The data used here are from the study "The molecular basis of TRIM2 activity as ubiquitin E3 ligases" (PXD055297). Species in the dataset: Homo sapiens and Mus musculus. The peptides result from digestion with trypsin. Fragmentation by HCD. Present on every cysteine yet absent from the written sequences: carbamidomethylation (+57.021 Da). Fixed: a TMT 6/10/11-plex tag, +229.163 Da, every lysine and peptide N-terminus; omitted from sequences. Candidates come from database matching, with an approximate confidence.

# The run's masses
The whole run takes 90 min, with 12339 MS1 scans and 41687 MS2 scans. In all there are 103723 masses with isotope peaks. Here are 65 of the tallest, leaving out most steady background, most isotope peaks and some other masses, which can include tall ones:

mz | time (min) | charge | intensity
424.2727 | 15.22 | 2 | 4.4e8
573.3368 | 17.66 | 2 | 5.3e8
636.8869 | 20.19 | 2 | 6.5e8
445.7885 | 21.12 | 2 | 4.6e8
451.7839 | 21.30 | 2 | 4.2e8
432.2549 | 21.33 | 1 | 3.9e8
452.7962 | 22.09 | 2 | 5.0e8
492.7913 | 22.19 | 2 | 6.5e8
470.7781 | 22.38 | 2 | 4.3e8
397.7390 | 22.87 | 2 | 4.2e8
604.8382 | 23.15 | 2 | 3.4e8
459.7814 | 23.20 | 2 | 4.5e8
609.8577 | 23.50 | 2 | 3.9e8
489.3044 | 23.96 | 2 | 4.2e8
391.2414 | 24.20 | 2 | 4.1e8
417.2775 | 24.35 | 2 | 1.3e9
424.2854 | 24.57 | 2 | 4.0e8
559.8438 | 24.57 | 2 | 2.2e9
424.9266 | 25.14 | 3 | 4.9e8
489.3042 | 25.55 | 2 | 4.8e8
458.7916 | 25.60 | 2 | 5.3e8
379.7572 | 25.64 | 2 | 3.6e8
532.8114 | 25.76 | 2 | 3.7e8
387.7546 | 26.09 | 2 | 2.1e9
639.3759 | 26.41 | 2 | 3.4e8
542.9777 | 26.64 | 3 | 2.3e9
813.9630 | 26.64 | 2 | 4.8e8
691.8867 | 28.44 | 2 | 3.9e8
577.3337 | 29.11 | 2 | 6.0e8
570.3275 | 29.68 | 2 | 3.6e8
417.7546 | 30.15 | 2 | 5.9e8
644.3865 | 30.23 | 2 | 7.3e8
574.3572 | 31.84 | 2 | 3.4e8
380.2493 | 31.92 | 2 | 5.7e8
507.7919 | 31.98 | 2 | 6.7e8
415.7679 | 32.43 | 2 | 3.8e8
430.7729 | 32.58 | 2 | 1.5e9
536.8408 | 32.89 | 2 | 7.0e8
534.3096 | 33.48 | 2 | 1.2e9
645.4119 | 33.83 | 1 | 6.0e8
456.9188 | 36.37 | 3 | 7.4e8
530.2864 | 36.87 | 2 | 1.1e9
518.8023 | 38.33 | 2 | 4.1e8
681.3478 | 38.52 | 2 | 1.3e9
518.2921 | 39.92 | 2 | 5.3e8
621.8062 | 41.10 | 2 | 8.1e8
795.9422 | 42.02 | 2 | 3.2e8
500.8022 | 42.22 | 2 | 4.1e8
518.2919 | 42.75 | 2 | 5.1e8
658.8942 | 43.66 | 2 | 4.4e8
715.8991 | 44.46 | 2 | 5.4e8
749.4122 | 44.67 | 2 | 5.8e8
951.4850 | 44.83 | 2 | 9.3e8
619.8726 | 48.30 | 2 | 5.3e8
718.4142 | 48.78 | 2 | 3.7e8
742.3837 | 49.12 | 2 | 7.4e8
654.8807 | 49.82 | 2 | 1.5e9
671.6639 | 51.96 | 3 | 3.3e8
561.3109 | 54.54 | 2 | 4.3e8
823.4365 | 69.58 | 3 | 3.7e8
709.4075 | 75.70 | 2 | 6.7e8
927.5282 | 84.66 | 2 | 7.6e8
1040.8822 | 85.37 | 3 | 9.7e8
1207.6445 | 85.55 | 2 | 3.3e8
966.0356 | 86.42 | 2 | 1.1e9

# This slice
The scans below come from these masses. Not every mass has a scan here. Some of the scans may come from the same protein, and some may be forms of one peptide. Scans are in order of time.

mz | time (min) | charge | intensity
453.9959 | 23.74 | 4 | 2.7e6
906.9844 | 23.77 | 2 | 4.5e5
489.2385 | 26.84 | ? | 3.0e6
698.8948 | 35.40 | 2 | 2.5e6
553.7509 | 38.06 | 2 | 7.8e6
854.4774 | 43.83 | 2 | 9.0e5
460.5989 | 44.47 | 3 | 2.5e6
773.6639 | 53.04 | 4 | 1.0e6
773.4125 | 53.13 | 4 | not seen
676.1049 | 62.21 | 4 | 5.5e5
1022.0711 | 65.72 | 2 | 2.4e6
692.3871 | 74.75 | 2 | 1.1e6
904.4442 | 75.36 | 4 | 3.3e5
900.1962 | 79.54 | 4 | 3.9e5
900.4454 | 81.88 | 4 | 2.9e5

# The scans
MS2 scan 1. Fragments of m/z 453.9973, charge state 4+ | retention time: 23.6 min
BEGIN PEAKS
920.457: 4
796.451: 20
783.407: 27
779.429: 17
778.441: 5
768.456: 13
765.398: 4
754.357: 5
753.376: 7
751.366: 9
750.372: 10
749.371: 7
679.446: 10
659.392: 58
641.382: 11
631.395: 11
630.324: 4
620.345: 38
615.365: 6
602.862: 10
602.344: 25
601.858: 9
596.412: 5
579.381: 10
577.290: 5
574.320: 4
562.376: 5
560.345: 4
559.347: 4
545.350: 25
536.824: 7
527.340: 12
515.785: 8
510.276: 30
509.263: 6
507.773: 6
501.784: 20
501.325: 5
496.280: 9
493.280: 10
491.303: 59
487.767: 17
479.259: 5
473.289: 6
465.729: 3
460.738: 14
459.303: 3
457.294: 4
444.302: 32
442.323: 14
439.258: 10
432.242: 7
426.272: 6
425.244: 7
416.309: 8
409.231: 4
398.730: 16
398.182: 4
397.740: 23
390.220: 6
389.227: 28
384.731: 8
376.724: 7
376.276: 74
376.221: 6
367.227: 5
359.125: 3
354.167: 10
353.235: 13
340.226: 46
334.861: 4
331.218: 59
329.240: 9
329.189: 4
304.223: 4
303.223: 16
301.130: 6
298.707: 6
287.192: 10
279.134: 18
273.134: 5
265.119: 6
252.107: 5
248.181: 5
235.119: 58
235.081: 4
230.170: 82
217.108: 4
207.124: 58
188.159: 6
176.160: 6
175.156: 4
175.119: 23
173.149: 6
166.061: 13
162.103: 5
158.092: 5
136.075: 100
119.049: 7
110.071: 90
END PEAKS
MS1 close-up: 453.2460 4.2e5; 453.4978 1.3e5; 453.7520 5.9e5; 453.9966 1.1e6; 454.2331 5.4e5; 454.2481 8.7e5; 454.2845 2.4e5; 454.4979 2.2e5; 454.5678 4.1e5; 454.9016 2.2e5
What it could be: {"TLTNHPHYEDK": 0.99}
Protein: Protein C-mannosyl-transferase DPY19L3 (Dpy19l3, Q71B07)
Assignments: 376.276 -> y1; 491.303 -> y2; 620.345 -> y3; 783.407 -> y4; 460.738 -> y5++; 509.263 -> y6++; 331.218 -> b1; 444.302 -> b2; 545.350 -> b3; 659.392 -> b4; 796.451 -> b5; 398.730 -> b5++; 515.785 -> b7++; 473.289 -> y2-H2O; 765.398 -> y4-H2O; 527.340 -> b3-H2O; 641.382 -> b4-H2O; 778.441 -> b5-H2O; 779.429 -> b5-NH3; 390.220 -> b5-NH3++; 303.223 -> a1; 416.309 -> a2; 631.395 -> a4; 768.456 -> a5; 207.124 -> HP-CO internal; 235.119 -> HP internal; 252.107 -> NH internal; 273.134 -> HY-CO internal; 301.130 -> HY internal; 398.182 -> PHY internal; 110.071 -> imm H; 136.075 -> imm Y; 230.170 -> whole tag

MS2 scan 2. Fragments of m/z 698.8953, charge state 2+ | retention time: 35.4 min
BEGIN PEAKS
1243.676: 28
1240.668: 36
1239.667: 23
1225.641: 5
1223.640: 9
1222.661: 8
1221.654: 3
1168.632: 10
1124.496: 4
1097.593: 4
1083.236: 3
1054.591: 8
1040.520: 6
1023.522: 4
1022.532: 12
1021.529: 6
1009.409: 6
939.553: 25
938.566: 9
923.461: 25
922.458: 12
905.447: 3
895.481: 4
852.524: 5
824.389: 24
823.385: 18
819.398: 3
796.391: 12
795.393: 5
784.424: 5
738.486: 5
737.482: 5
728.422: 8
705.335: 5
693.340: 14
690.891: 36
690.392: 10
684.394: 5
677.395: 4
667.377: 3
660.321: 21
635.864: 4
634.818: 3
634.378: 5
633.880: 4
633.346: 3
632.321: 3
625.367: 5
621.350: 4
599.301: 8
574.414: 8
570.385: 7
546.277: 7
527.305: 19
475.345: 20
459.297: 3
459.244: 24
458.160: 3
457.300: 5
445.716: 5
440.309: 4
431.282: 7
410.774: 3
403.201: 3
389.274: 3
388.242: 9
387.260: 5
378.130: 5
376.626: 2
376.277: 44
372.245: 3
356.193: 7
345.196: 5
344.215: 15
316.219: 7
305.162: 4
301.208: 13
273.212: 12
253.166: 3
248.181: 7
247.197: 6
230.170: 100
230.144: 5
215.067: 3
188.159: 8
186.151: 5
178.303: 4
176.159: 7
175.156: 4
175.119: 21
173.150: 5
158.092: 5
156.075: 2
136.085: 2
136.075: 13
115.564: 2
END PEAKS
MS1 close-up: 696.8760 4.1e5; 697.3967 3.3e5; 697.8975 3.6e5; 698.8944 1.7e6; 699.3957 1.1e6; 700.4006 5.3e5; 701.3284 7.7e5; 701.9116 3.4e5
What it could be: {"NDSNYVVK": 0.99}
Protein: Mast/stem cell growth factor receptor Kit (Kit, P05532) (or a close relative)
Assignments: 376.277 -> y1; 475.345 -> y2; 574.414 -> y3; 737.482 -> y4; 938.566 -> y6; 527.305 -> y7++; 344.215 -> b1; 459.244 -> b2; 546.277 -> b3; 660.321 -> b4; 823.385 -> b5; 922.458 -> b6; 1021.529 -> b7; 316.219 -> a1; 632.321 -> a4; 795.393 -> a5; 690.392 -> p-NH3++; 136.075 -> imm Y; 230.170 -> whole tag

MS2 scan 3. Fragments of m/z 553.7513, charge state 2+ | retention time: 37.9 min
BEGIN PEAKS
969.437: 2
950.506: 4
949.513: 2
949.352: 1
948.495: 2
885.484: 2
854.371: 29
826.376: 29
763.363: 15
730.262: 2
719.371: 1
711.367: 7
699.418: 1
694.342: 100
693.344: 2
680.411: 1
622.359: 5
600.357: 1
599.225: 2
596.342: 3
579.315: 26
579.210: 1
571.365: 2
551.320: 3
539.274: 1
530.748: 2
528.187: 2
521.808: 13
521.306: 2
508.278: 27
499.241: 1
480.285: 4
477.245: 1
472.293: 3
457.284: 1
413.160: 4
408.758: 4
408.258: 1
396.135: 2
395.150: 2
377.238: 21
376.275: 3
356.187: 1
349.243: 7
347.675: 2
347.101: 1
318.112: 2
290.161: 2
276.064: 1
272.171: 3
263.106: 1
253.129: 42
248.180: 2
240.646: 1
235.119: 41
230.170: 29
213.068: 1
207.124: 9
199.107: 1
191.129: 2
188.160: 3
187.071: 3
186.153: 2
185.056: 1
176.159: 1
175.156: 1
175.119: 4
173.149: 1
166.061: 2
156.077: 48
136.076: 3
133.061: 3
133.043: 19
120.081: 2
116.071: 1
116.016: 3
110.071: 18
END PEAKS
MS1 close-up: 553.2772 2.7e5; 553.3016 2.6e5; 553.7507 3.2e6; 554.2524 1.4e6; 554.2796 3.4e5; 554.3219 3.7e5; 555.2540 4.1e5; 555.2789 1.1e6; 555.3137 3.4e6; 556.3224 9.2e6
What it could be: {"FMADCPH": 0.99}
Protein: Ras-related protein Rab-14 (Rab14, Q91V41)
Assignments: 156.077 -> y1; 253.129 -> y2; 413.160 -> y3; 528.187 -> y4; 599.225 -> y5; 730.262 -> y6; 377.238 -> b1; 508.278 -> b2; 579.315 -> b3; 694.342 -> b4; 854.371 -> b5; 235.119 -> y2-H2O; 395.150 -> y3-H2O; 349.243 -> a1; 480.285 -> a2; 551.320 -> a3; 826.376 -> a5; 187.071 -> AD internal; 276.064 -> DC internal; 318.112 -> MAD internal; 347.101 -> ADC internal; 110.071 -> imm H; 120.081 -> imm F; 133.043 -> imm C(cam); 230.170 -> whole tag

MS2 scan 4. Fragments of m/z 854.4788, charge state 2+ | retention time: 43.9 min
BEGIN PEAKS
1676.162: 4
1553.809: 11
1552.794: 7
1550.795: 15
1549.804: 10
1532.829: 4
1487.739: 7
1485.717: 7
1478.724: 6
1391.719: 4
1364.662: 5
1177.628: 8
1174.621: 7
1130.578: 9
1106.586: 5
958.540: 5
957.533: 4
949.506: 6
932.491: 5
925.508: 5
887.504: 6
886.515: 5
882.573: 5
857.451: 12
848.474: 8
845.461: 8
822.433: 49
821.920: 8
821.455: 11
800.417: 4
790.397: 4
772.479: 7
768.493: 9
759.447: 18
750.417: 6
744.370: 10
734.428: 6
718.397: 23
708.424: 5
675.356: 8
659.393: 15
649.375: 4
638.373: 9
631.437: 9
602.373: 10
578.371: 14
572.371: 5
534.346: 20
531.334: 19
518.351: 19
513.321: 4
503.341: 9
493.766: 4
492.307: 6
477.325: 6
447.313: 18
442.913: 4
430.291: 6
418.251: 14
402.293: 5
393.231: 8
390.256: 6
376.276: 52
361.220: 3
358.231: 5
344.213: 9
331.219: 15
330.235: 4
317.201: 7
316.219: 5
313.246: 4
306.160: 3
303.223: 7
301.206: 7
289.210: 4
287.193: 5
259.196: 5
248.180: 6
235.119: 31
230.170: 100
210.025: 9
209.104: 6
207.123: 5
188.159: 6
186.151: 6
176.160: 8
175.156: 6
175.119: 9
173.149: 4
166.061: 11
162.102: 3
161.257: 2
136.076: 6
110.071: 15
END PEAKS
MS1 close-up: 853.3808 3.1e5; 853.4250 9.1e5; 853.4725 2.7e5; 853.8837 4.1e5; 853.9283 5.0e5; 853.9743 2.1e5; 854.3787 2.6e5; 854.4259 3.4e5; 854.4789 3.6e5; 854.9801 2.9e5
What it could be: {"TVTLDQATDSAK": 0.99}
Protein: DNA repair protein REV1 (Rev1, Q920Q2)
Assignments: 376.276 -> y1; 447.313 -> y2; 534.346 -> y3; 649.375 -> y4; 750.417 -> y5; 821.455 -> y6; 1177.628 -> y9; 331.219 -> b1; 430.291 -> b2; 531.334 -> b3; 759.447 -> b5; 887.504 -> b6; 958.540 -> b7; 1174.621 -> b9; 932.491 -> y7-NH3; 513.321 -> b3-H2O; 303.223 -> a1; 402.293 -> a2; 503.341 -> a3; 230.170 -> whole tag

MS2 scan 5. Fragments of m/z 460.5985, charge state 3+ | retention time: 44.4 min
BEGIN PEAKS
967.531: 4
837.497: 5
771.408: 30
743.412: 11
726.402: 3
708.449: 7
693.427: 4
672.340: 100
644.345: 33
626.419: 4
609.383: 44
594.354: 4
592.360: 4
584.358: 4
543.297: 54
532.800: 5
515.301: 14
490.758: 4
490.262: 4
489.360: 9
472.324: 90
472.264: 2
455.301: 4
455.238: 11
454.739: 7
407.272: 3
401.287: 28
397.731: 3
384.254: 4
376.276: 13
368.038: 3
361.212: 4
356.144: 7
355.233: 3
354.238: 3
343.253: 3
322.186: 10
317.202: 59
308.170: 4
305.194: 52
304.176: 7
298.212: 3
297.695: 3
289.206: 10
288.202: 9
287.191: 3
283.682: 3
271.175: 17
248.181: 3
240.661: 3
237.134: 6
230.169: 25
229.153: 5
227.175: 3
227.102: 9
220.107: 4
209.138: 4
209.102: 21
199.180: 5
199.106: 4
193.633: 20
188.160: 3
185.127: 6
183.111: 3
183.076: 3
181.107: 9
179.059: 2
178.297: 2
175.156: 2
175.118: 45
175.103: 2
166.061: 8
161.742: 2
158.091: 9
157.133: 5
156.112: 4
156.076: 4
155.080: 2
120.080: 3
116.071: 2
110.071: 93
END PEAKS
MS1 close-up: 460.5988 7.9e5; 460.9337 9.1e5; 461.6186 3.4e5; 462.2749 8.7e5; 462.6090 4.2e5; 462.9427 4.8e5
What it could be: {"SPEEVHALLR": 0.99}
Protein: Protein C-mannosyl-transferase DPY19L3 (Dpy19l3, Q71B07)
Assignments: 175.118 -> y1; 288.202 -> y2; 401.287 -> y3; 472.324 -> y4; 609.383 -> y5; 305.194 -> y5++; 708.449 -> y6; 837.497 -> y7; 317.202 -> b1; 543.297 -> b3; 672.340 -> b4; 771.408 -> b5; 454.739 -> b6++; 158.091 -> y1-NH3; 271.175 -> y2-NH3; 455.301 -> y4-NH3; 592.360 -> y5-NH3; 289.206 -> a1; 515.301 -> a3; 644.345 -> a4; 743.412 -> a5; 157.133 -> AL-CO internal; 181.107 -> HA-CO internal; 185.127 -> AL internal; 199.106 -> PE-CO internal; 199.180 -> LL-CO internal; 209.102 -> HA internal; 209.138 -> VH-CO internal; 227.102 -> PE internal; 227.175 -> LL internal; 237.134 -> VH internal; 298.212 -> ALL internal; 308.170 -> VHA internal; 322.186 -> HAL internal; 356.144 -> PEE internal; 110.071 -> imm H; 230.169 -> whole tag

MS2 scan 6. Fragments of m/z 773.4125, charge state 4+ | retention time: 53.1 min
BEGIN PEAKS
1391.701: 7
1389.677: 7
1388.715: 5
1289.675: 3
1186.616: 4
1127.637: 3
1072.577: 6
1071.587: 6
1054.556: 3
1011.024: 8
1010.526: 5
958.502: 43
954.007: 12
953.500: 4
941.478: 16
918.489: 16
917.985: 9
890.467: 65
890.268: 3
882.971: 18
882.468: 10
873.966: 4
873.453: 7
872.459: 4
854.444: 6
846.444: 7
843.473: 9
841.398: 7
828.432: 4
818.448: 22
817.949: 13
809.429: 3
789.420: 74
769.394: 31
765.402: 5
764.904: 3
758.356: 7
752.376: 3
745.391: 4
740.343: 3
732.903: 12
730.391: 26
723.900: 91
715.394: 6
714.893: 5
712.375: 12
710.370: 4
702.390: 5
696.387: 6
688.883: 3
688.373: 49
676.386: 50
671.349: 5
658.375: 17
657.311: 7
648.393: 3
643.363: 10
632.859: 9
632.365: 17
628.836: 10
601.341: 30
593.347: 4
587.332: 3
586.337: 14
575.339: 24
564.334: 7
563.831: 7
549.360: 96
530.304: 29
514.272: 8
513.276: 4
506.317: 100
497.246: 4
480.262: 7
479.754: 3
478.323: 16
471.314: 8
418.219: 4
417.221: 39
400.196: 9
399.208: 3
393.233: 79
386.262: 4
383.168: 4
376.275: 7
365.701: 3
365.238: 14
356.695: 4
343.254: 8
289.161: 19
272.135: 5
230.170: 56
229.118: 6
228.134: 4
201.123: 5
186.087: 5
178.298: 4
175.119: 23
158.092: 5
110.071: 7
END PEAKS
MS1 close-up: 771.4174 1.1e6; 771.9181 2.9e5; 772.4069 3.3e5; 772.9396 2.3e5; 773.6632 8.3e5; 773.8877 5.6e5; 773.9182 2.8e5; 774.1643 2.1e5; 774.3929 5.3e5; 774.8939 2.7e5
What it could be: {"IQDGSLDLNAAESGVQHKPSAPQGGR": 0.99}
Protein: Ras-related protein Rab-14 (Rab14, Q91V41)
Assignments: 175.119 -> y1; 289.161 -> y3; 417.221 -> y4; 514.272 -> y5; 769.394 -> y8; 563.831 -> y9++; 632.365 -> y10++; 696.387 -> y11++; 817.949 -> y14++; 882.468 -> y15++; 917.985 -> y16++; 953.500 -> y17++; 1010.526 -> y18++; 343.254 -> b1; 471.314 -> b2; 586.337 -> b3; 643.363 -> b4; 730.391 -> b5; 843.473 -> b6; 958.502 -> b7; 1071.587 -> b8; 158.092 -> y1-NH3; 272.135 -> y3-NH3; 399.208 -> y4-H2O; 400.196 -> y4-NH3; 497.246 -> y5-NH3; 752.376 -> y8-NH3; 809.429 -> y14-NH3++; 873.453 -> y15-H2O++; 873.966 -> y15-NH3++; 712.375 -> b5-H2O; 941.478 -> b7-NH3; 1054.556 -> b8-NH3; 110.071 -> imm H; 230.170 -> whole tag; 564.334 -> y9++ isotope; 818.448 -> y14++ isotope; 882.971 -> y15++ isotope; 918.489 -> y16++ isotope; 1011.024 -> y18++ isotope

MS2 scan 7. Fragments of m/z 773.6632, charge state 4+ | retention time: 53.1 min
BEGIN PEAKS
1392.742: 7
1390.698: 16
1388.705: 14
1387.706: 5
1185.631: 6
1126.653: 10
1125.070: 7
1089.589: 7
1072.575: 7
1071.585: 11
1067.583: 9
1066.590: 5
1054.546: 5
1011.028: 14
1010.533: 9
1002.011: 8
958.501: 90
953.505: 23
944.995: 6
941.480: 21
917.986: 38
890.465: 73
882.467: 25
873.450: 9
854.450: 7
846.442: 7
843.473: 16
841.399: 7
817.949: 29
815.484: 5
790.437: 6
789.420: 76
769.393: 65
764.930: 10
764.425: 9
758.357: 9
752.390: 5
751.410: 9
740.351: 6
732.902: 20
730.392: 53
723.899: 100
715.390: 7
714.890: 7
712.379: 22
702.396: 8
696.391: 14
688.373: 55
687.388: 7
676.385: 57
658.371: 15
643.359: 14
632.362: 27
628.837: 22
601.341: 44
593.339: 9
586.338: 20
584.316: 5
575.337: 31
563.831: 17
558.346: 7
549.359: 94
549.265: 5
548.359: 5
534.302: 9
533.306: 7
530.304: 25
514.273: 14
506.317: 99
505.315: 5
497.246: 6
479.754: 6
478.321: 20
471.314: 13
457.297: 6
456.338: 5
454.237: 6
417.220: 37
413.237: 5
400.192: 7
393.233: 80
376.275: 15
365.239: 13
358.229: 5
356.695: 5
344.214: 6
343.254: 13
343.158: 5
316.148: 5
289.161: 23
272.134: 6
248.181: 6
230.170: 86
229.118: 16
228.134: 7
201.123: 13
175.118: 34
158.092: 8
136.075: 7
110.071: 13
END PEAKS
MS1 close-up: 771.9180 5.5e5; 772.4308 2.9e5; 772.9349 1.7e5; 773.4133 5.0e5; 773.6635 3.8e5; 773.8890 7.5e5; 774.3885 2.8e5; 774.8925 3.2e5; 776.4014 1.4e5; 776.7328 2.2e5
What it could be: {"IQDGSLDLDAAESGVQHKPSAPQGGR": 0.90}
Protein: Ras-related protein Rab-14 (Rab14, Q91V41) (or a close relative)
Assignments: 175.118 -> y1; 289.161 -> y3; 417.220 -> y4; 514.273 -> y5; 769.393 -> y8; 1126.653 -> y9; 563.831 -> y9++; 632.362 -> y10++; 696.391 -> y11++; 817.949 -> y14++; 882.467 -> y15++; 917.986 -> y16++; 953.505 -> y17++; 1011.028 -> y18++; 1125.070 -> y20++; 343.254 -> b1; 471.314 -> b2; 586.338 -> b3; 643.359 -> b4; 730.392 -> b5; 843.473 -> b6; 958.501 -> b7; 1071.585 -> b8; 158.092 -> y1-NH3; 272.134 -> y3-NH3; 400.192 -> y4-NH3; 497.246 -> y5-NH3; 687.388 -> y11-H2O++; 944.995 -> y17-NH3++; 1002.011 -> y18-H2O++; 712.379 -> b5-H2O; 941.480 -> b7-NH3; 1054.546 -> b8-NH3; 558.346 -> a3; 702.396 -> a5; 815.484 -> a6; 316.148 -> SLD internal; 110.071 -> imm H; 230.170 -> whole tag

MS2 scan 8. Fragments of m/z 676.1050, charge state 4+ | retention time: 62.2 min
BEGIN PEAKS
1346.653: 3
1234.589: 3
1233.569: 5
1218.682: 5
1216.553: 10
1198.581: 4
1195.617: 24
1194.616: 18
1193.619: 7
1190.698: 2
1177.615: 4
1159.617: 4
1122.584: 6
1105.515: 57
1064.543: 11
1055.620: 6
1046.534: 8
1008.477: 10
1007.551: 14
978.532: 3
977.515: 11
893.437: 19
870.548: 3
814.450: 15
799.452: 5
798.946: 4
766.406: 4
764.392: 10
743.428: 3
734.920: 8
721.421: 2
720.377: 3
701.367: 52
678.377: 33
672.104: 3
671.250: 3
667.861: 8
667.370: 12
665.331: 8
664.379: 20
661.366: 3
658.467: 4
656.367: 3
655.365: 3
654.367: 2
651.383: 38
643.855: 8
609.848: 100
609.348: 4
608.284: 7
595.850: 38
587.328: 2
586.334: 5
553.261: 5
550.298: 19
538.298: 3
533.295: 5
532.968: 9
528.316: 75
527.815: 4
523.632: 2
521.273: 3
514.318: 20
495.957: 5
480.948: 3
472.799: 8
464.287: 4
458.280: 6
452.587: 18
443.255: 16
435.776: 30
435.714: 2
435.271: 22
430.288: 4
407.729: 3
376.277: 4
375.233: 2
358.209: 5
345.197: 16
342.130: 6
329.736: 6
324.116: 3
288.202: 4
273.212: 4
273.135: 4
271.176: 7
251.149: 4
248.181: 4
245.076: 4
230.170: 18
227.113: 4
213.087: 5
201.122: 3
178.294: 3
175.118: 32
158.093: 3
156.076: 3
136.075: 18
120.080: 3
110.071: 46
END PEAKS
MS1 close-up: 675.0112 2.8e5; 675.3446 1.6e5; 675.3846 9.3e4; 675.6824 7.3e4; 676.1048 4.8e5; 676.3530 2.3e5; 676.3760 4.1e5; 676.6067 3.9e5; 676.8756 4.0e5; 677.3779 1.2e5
What it could be: {"AKPDGQYHLQPDEVDDFIR": 0.99}
Protein: DNA repair protein REV1 (Rev1, Q920Q2)
Assignments: 175.118 -> y1; 288.202 -> y2; 435.271 -> y3; 550.298 -> y4; 665.331 -> y5; 764.392 -> y6; 893.437 -> y7; 1105.515 -> y9; 553.261 -> y9++; 1233.569 -> y10; 1346.653 -> y11; 658.467 -> b2; 329.736 -> b2++; 870.548 -> b4; 435.776 -> b4++; 464.287 -> b5++; 1055.620 -> b6; 528.316 -> b6++; 1218.682 -> b7; 609.848 -> b7++; 678.377 -> b8++; 452.587 -> b8+++; 734.920 -> b9++; 798.946 -> b10++; 532.968 -> b10+++; 158.093 -> y1-NH3; 271.176 -> y2-NH3; 1216.553 -> y10-NH3; 608.284 -> y10-H2O++; 273.212 -> a1; 1190.698 -> a7; 213.087 -> PD internal; 245.076 -> DE internal; 251.149 -> HL internal; 342.130 -> PDE internal; 671.250 -> PDEVDD internal; 110.071 -> imm H; 120.080 -> imm F; 136.075 -> imm Y; 230.170 -> whole tag; 799.452 -> b10++ isotope

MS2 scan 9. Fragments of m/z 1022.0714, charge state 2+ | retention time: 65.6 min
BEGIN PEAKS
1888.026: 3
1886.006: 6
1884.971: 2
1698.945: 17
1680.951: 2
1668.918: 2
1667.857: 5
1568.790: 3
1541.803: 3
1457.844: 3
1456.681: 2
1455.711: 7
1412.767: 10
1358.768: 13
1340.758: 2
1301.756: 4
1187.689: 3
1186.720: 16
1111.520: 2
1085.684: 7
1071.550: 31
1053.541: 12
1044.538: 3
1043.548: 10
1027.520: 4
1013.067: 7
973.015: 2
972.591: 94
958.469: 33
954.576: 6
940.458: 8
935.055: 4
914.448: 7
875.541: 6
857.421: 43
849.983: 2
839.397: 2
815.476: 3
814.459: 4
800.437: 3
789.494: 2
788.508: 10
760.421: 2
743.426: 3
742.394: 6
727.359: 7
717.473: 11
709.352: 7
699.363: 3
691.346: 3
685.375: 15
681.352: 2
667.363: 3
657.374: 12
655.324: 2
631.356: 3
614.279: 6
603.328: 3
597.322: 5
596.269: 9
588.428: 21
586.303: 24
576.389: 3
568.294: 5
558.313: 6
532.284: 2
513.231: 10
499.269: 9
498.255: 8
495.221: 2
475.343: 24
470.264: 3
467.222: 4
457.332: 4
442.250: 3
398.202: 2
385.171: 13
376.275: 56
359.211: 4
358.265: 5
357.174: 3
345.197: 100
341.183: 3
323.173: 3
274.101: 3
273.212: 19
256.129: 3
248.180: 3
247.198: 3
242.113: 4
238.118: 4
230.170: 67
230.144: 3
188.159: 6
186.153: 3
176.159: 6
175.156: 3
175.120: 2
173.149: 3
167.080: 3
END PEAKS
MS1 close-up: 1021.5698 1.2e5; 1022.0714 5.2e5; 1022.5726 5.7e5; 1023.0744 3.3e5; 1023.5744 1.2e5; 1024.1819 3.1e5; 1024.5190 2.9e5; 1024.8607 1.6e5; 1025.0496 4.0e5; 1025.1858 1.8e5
What it could be: {"DPGSVGDTIPSAELVK": 0.99}
Protein: Proteasome activator complex subunit 4 (Psme4, Q5SSW2)
Assignments: 376.275 -> y1; 475.343 -> y2; 588.428 -> y3; 717.473 -> y4; 788.508 -> y5; 875.541 -> y6; 972.591 -> y7; 1085.684 -> y8; 1186.720 -> y9; 1301.756 -> y10; 1358.768 -> y11; 1457.844 -> y12; 1698.945 -> y15; 849.983 -> y15++; 345.197 -> b1; 442.250 -> b2; 499.269 -> b3; 586.303 -> b4; 685.375 -> b5; 742.394 -> b6; 857.421 -> b7; 958.469 -> b8; 1071.550 -> b9; 1455.711 -> b13; 1568.790 -> b14; 1667.857 -> b15; 358.265 -> y1-H2O; 457.332 -> y2-H2O; 954.576 -> y7-H2O; 1340.758 -> y11-H2O; 1680.951 -> y15-H2O; 568.294 -> b4-H2O; 667.363 -> b5-H2O; 940.458 -> b8-H2O; 1053.541 -> b9-H2O; 657.374 -> a5; 1013.067 -> p-H2O++; 238.118 -> PSA-H2O internal; 242.113 -> PGS internal; 256.129 -> PSA internal; 274.101 -> GDT internal; 341.183 -> PGSV internal; 385.171 -> PSAE internal; 398.202 -> PGSVG internal; 498.255 -> PSAEL internal; 513.231 -> PGSVGD internal; 597.322 -> PSAELV internal; 230.170 -> whole tag

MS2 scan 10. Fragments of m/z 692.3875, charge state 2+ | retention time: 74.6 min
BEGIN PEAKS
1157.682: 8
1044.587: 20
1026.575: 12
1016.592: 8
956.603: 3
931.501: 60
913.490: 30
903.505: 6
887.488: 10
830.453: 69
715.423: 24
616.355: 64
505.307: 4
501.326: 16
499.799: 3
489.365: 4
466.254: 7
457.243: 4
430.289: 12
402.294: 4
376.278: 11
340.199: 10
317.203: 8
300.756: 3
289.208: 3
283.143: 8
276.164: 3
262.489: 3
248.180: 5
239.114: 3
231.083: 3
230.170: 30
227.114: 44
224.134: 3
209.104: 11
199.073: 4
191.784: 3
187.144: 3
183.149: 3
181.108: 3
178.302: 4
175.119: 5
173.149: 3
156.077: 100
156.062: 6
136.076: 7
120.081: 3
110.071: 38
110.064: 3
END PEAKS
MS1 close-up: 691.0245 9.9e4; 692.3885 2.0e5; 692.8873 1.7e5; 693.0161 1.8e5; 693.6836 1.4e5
What it could be: {"SLADVDTILAH": 0.99}
Protein: Laminin subunit beta-2 (Lamb2, Q61292)
Assignments: 156.077 -> y1; 227.114 -> y2; 340.199 -> y3; 317.203 -> b1; 430.289 -> b2; 501.326 -> b3; 616.355 -> b4; 715.423 -> b5; 830.453 -> b6; 931.501 -> b7; 1044.587 -> b8; 1157.682 -> b9; 209.104 -> y2-H2O; 913.490 -> b7-H2O; 1026.575 -> b8-H2O; 289.208 -> a1; 402.294 -> a2; 903.505 -> a7; 1016.592 -> a8; 110.071 -> imm H; 230.170 -> whole tag

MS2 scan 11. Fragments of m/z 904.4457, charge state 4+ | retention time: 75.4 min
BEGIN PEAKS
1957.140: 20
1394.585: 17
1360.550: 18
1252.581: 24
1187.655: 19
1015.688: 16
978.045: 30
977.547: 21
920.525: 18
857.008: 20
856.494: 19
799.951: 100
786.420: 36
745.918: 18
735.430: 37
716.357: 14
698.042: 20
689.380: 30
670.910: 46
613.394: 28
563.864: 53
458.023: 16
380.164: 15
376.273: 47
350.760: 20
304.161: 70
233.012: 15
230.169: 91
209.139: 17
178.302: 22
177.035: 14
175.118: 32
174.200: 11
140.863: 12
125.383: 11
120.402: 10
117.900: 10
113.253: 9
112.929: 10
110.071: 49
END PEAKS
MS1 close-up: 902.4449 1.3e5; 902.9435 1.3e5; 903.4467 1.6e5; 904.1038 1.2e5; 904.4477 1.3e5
What it could be: {"LKPLTDVDEEIQNHVM[Oxidation]EEN[Deamidated]GIGEEDER isolated at M+1": 0.65, "LKPLTDVDEEIQN[Deamidated]HVM[Oxidation]EENGIGEEDER isolated at M+1": 0.15, "LKPLTDVDEEIQNHVM[Oxidation]EENGIGEEDER isolated at M+2": 0.05}
The extra dalton could be deamidation or an isotope peak.
Protein: Proteasome activator complex subunit 4 (Psme4, Q5SSW2)
Assignments for the leading candidate: 175.118 -> y1; 304.161 -> y2; 350.760 -> b2++; 563.864 -> b6++; 613.394 -> b7++; 670.910 -> b8++; 735.430 -> b9++; 799.951 -> b10++; 856.494 -> b11++; 920.525 -> b12++; 977.547 -> b13++; 1360.550 -> y12-CH4SO; 380.164 -> QNH internal; 110.071 -> imm H; 230.169 -> whole tag; 978.045 -> b13++ isotope

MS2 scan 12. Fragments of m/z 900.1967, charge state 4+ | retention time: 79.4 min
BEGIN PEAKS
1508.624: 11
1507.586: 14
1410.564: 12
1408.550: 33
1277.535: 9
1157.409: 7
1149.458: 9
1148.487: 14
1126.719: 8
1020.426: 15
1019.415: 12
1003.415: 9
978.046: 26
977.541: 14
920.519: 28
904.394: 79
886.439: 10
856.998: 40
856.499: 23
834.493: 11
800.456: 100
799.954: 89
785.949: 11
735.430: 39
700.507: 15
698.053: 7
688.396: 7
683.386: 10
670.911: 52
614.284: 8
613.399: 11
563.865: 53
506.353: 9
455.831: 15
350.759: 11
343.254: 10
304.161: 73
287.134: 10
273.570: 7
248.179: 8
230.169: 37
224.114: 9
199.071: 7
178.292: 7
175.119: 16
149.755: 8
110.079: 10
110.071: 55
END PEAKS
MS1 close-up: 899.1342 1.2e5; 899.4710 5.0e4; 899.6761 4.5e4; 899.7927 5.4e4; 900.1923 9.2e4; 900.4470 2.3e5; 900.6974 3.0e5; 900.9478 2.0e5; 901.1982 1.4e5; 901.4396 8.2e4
What it could be: {"LKPLTDVDEEIQNHVMEEN[Deamidated]GIGEEDER": 0.98}
Protein: Proteasome activator complex subunit 4 (Psme4, Q5SSW2)
Assignments: 175.119 -> y1; 304.161 -> y2; 904.394 -> y8; 1019.415 -> y9; 1148.487 -> y10; 1277.535 -> y11; 1408.550 -> y12; 343.254 -> b1; 700.507 -> b2; 350.759 -> b2++; 455.831 -> b4++; 506.353 -> b5++; 1126.719 -> b6; 563.865 -> b6++; 613.399 -> b7++; 670.911 -> b8++; 735.430 -> b9++; 799.954 -> b10++; 856.499 -> b11++; 920.519 -> b12++; 977.541 -> b13++; 287.134 -> y2-NH3; 110.071 -> imm H; 230.169 -> whole tag; 800.456 -> b10++ isotope; 856.998 -> b11++ isotope; 978.046 -> b13++ isotope; 1020.426 -> y9 isotope

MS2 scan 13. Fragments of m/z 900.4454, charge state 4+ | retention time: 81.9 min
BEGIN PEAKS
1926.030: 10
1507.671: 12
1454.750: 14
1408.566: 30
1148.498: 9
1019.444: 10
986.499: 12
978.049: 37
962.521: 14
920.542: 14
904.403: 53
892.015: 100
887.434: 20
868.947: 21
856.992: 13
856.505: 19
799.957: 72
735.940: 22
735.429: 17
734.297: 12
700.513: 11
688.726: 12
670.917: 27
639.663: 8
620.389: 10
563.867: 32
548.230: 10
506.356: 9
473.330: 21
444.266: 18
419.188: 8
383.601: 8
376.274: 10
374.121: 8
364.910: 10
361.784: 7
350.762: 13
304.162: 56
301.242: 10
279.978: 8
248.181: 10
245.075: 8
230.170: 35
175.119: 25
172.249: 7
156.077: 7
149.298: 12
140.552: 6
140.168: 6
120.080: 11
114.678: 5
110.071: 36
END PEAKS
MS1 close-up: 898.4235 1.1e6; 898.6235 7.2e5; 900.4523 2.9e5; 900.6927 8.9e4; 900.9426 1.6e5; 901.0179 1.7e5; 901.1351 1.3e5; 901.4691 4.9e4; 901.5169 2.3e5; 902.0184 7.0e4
What it could be: {"LKPLTDVDEEIQNHVMEEN[Deamidated]GIGEEDER isolated at M+1": 0.90}
Protein: Proteasome activator complex subunit 4 (Psme4, Q5SSW2)
Assignments: 175.119 -> y1; 304.162 -> y2; 419.188 -> y3; 548.230 -> y4; 734.297 -> y6; 904.403 -> y8; 1019.444 -> y9; 1408.566 -> y12; 700.513 -> b2; 350.762 -> b2++; 506.356 -> b5++; 563.867 -> b6++; 670.917 -> b8++; 735.429 -> b9++; 799.957 -> b10++; 856.505 -> b11++; 920.542 -> b12++; 374.121 -> DEE internal; 110.071 -> imm H; 230.170 -> whole tag

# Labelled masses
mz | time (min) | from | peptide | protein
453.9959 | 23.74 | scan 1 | TLTNHPHYEDK | Dpy19l3
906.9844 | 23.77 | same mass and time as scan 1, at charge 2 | TLTNHPHYEDK | Dpy19l3
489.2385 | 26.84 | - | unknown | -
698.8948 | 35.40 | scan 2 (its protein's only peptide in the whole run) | NDSNYVVK | Kit (or a close relative) (rests on one peptide)
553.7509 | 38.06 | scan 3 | FMADCPH | Rab14
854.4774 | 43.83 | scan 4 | TVTLDQATDSAK | Rev1
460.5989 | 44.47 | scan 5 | SPEEVHALLR | Dpy19l3
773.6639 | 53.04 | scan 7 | IQDGSLDLDAAESGVQHKPSAPQGGR | Rab14 (or a close relative)
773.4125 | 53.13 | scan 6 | IQDGSLDLNAAESGVQHKPSAPQGGR | Rab14
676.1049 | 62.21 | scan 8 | AKPDGQYHLQPDEVDDFIR | Rev1
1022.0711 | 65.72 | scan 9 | DPGSVGDTIPSAELVK | Psme4
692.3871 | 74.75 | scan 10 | SLADVDTILAH | Lamb2
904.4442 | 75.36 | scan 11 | LKPLTDVDEEIQNHVM[Oxidation]EEN[Deamidated]GIGEEDER isolated at M+1 (uncertain) | Psme4
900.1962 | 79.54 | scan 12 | LKPLTDVDEEIQNHVMEEN[Deamidated]GIGEEDER | Psme4
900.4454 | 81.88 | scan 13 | LKPLTDVDEEIQNHVMEEN[Deamidated]GIGEEDER isolated at M+1 | Psme4

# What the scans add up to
- Scans 1 and 5: 2 peptides of Protein C-mannosyl-transferase DPY19L3 (Dpy19l3, Q71B07). These scans cover residues 592-602 and 619-628 of its 716 residues.
- Scans 3, 6 and 7: 3 peptides of Ras-related protein Rab-14 (Rab14, Q91V41). These scans cover residues 36-42 and 176-201 of its 215 residues. 1 of the peptides could also come from a close relative.
- Scans 4 and 8: 2 peptides of DNA repair protein REV1 (Rev1, Q920Q2). These scans cover residues 622-640 and 781-792 of its 1249 residues.
- Scans 9, 11, 12 and 13: 2 peptides of Proteasome activator complex subunit 4 (Psme4, Q5SSW2). These scans cover residues 1541-1567 and 1743-1758 of its 1843 residues.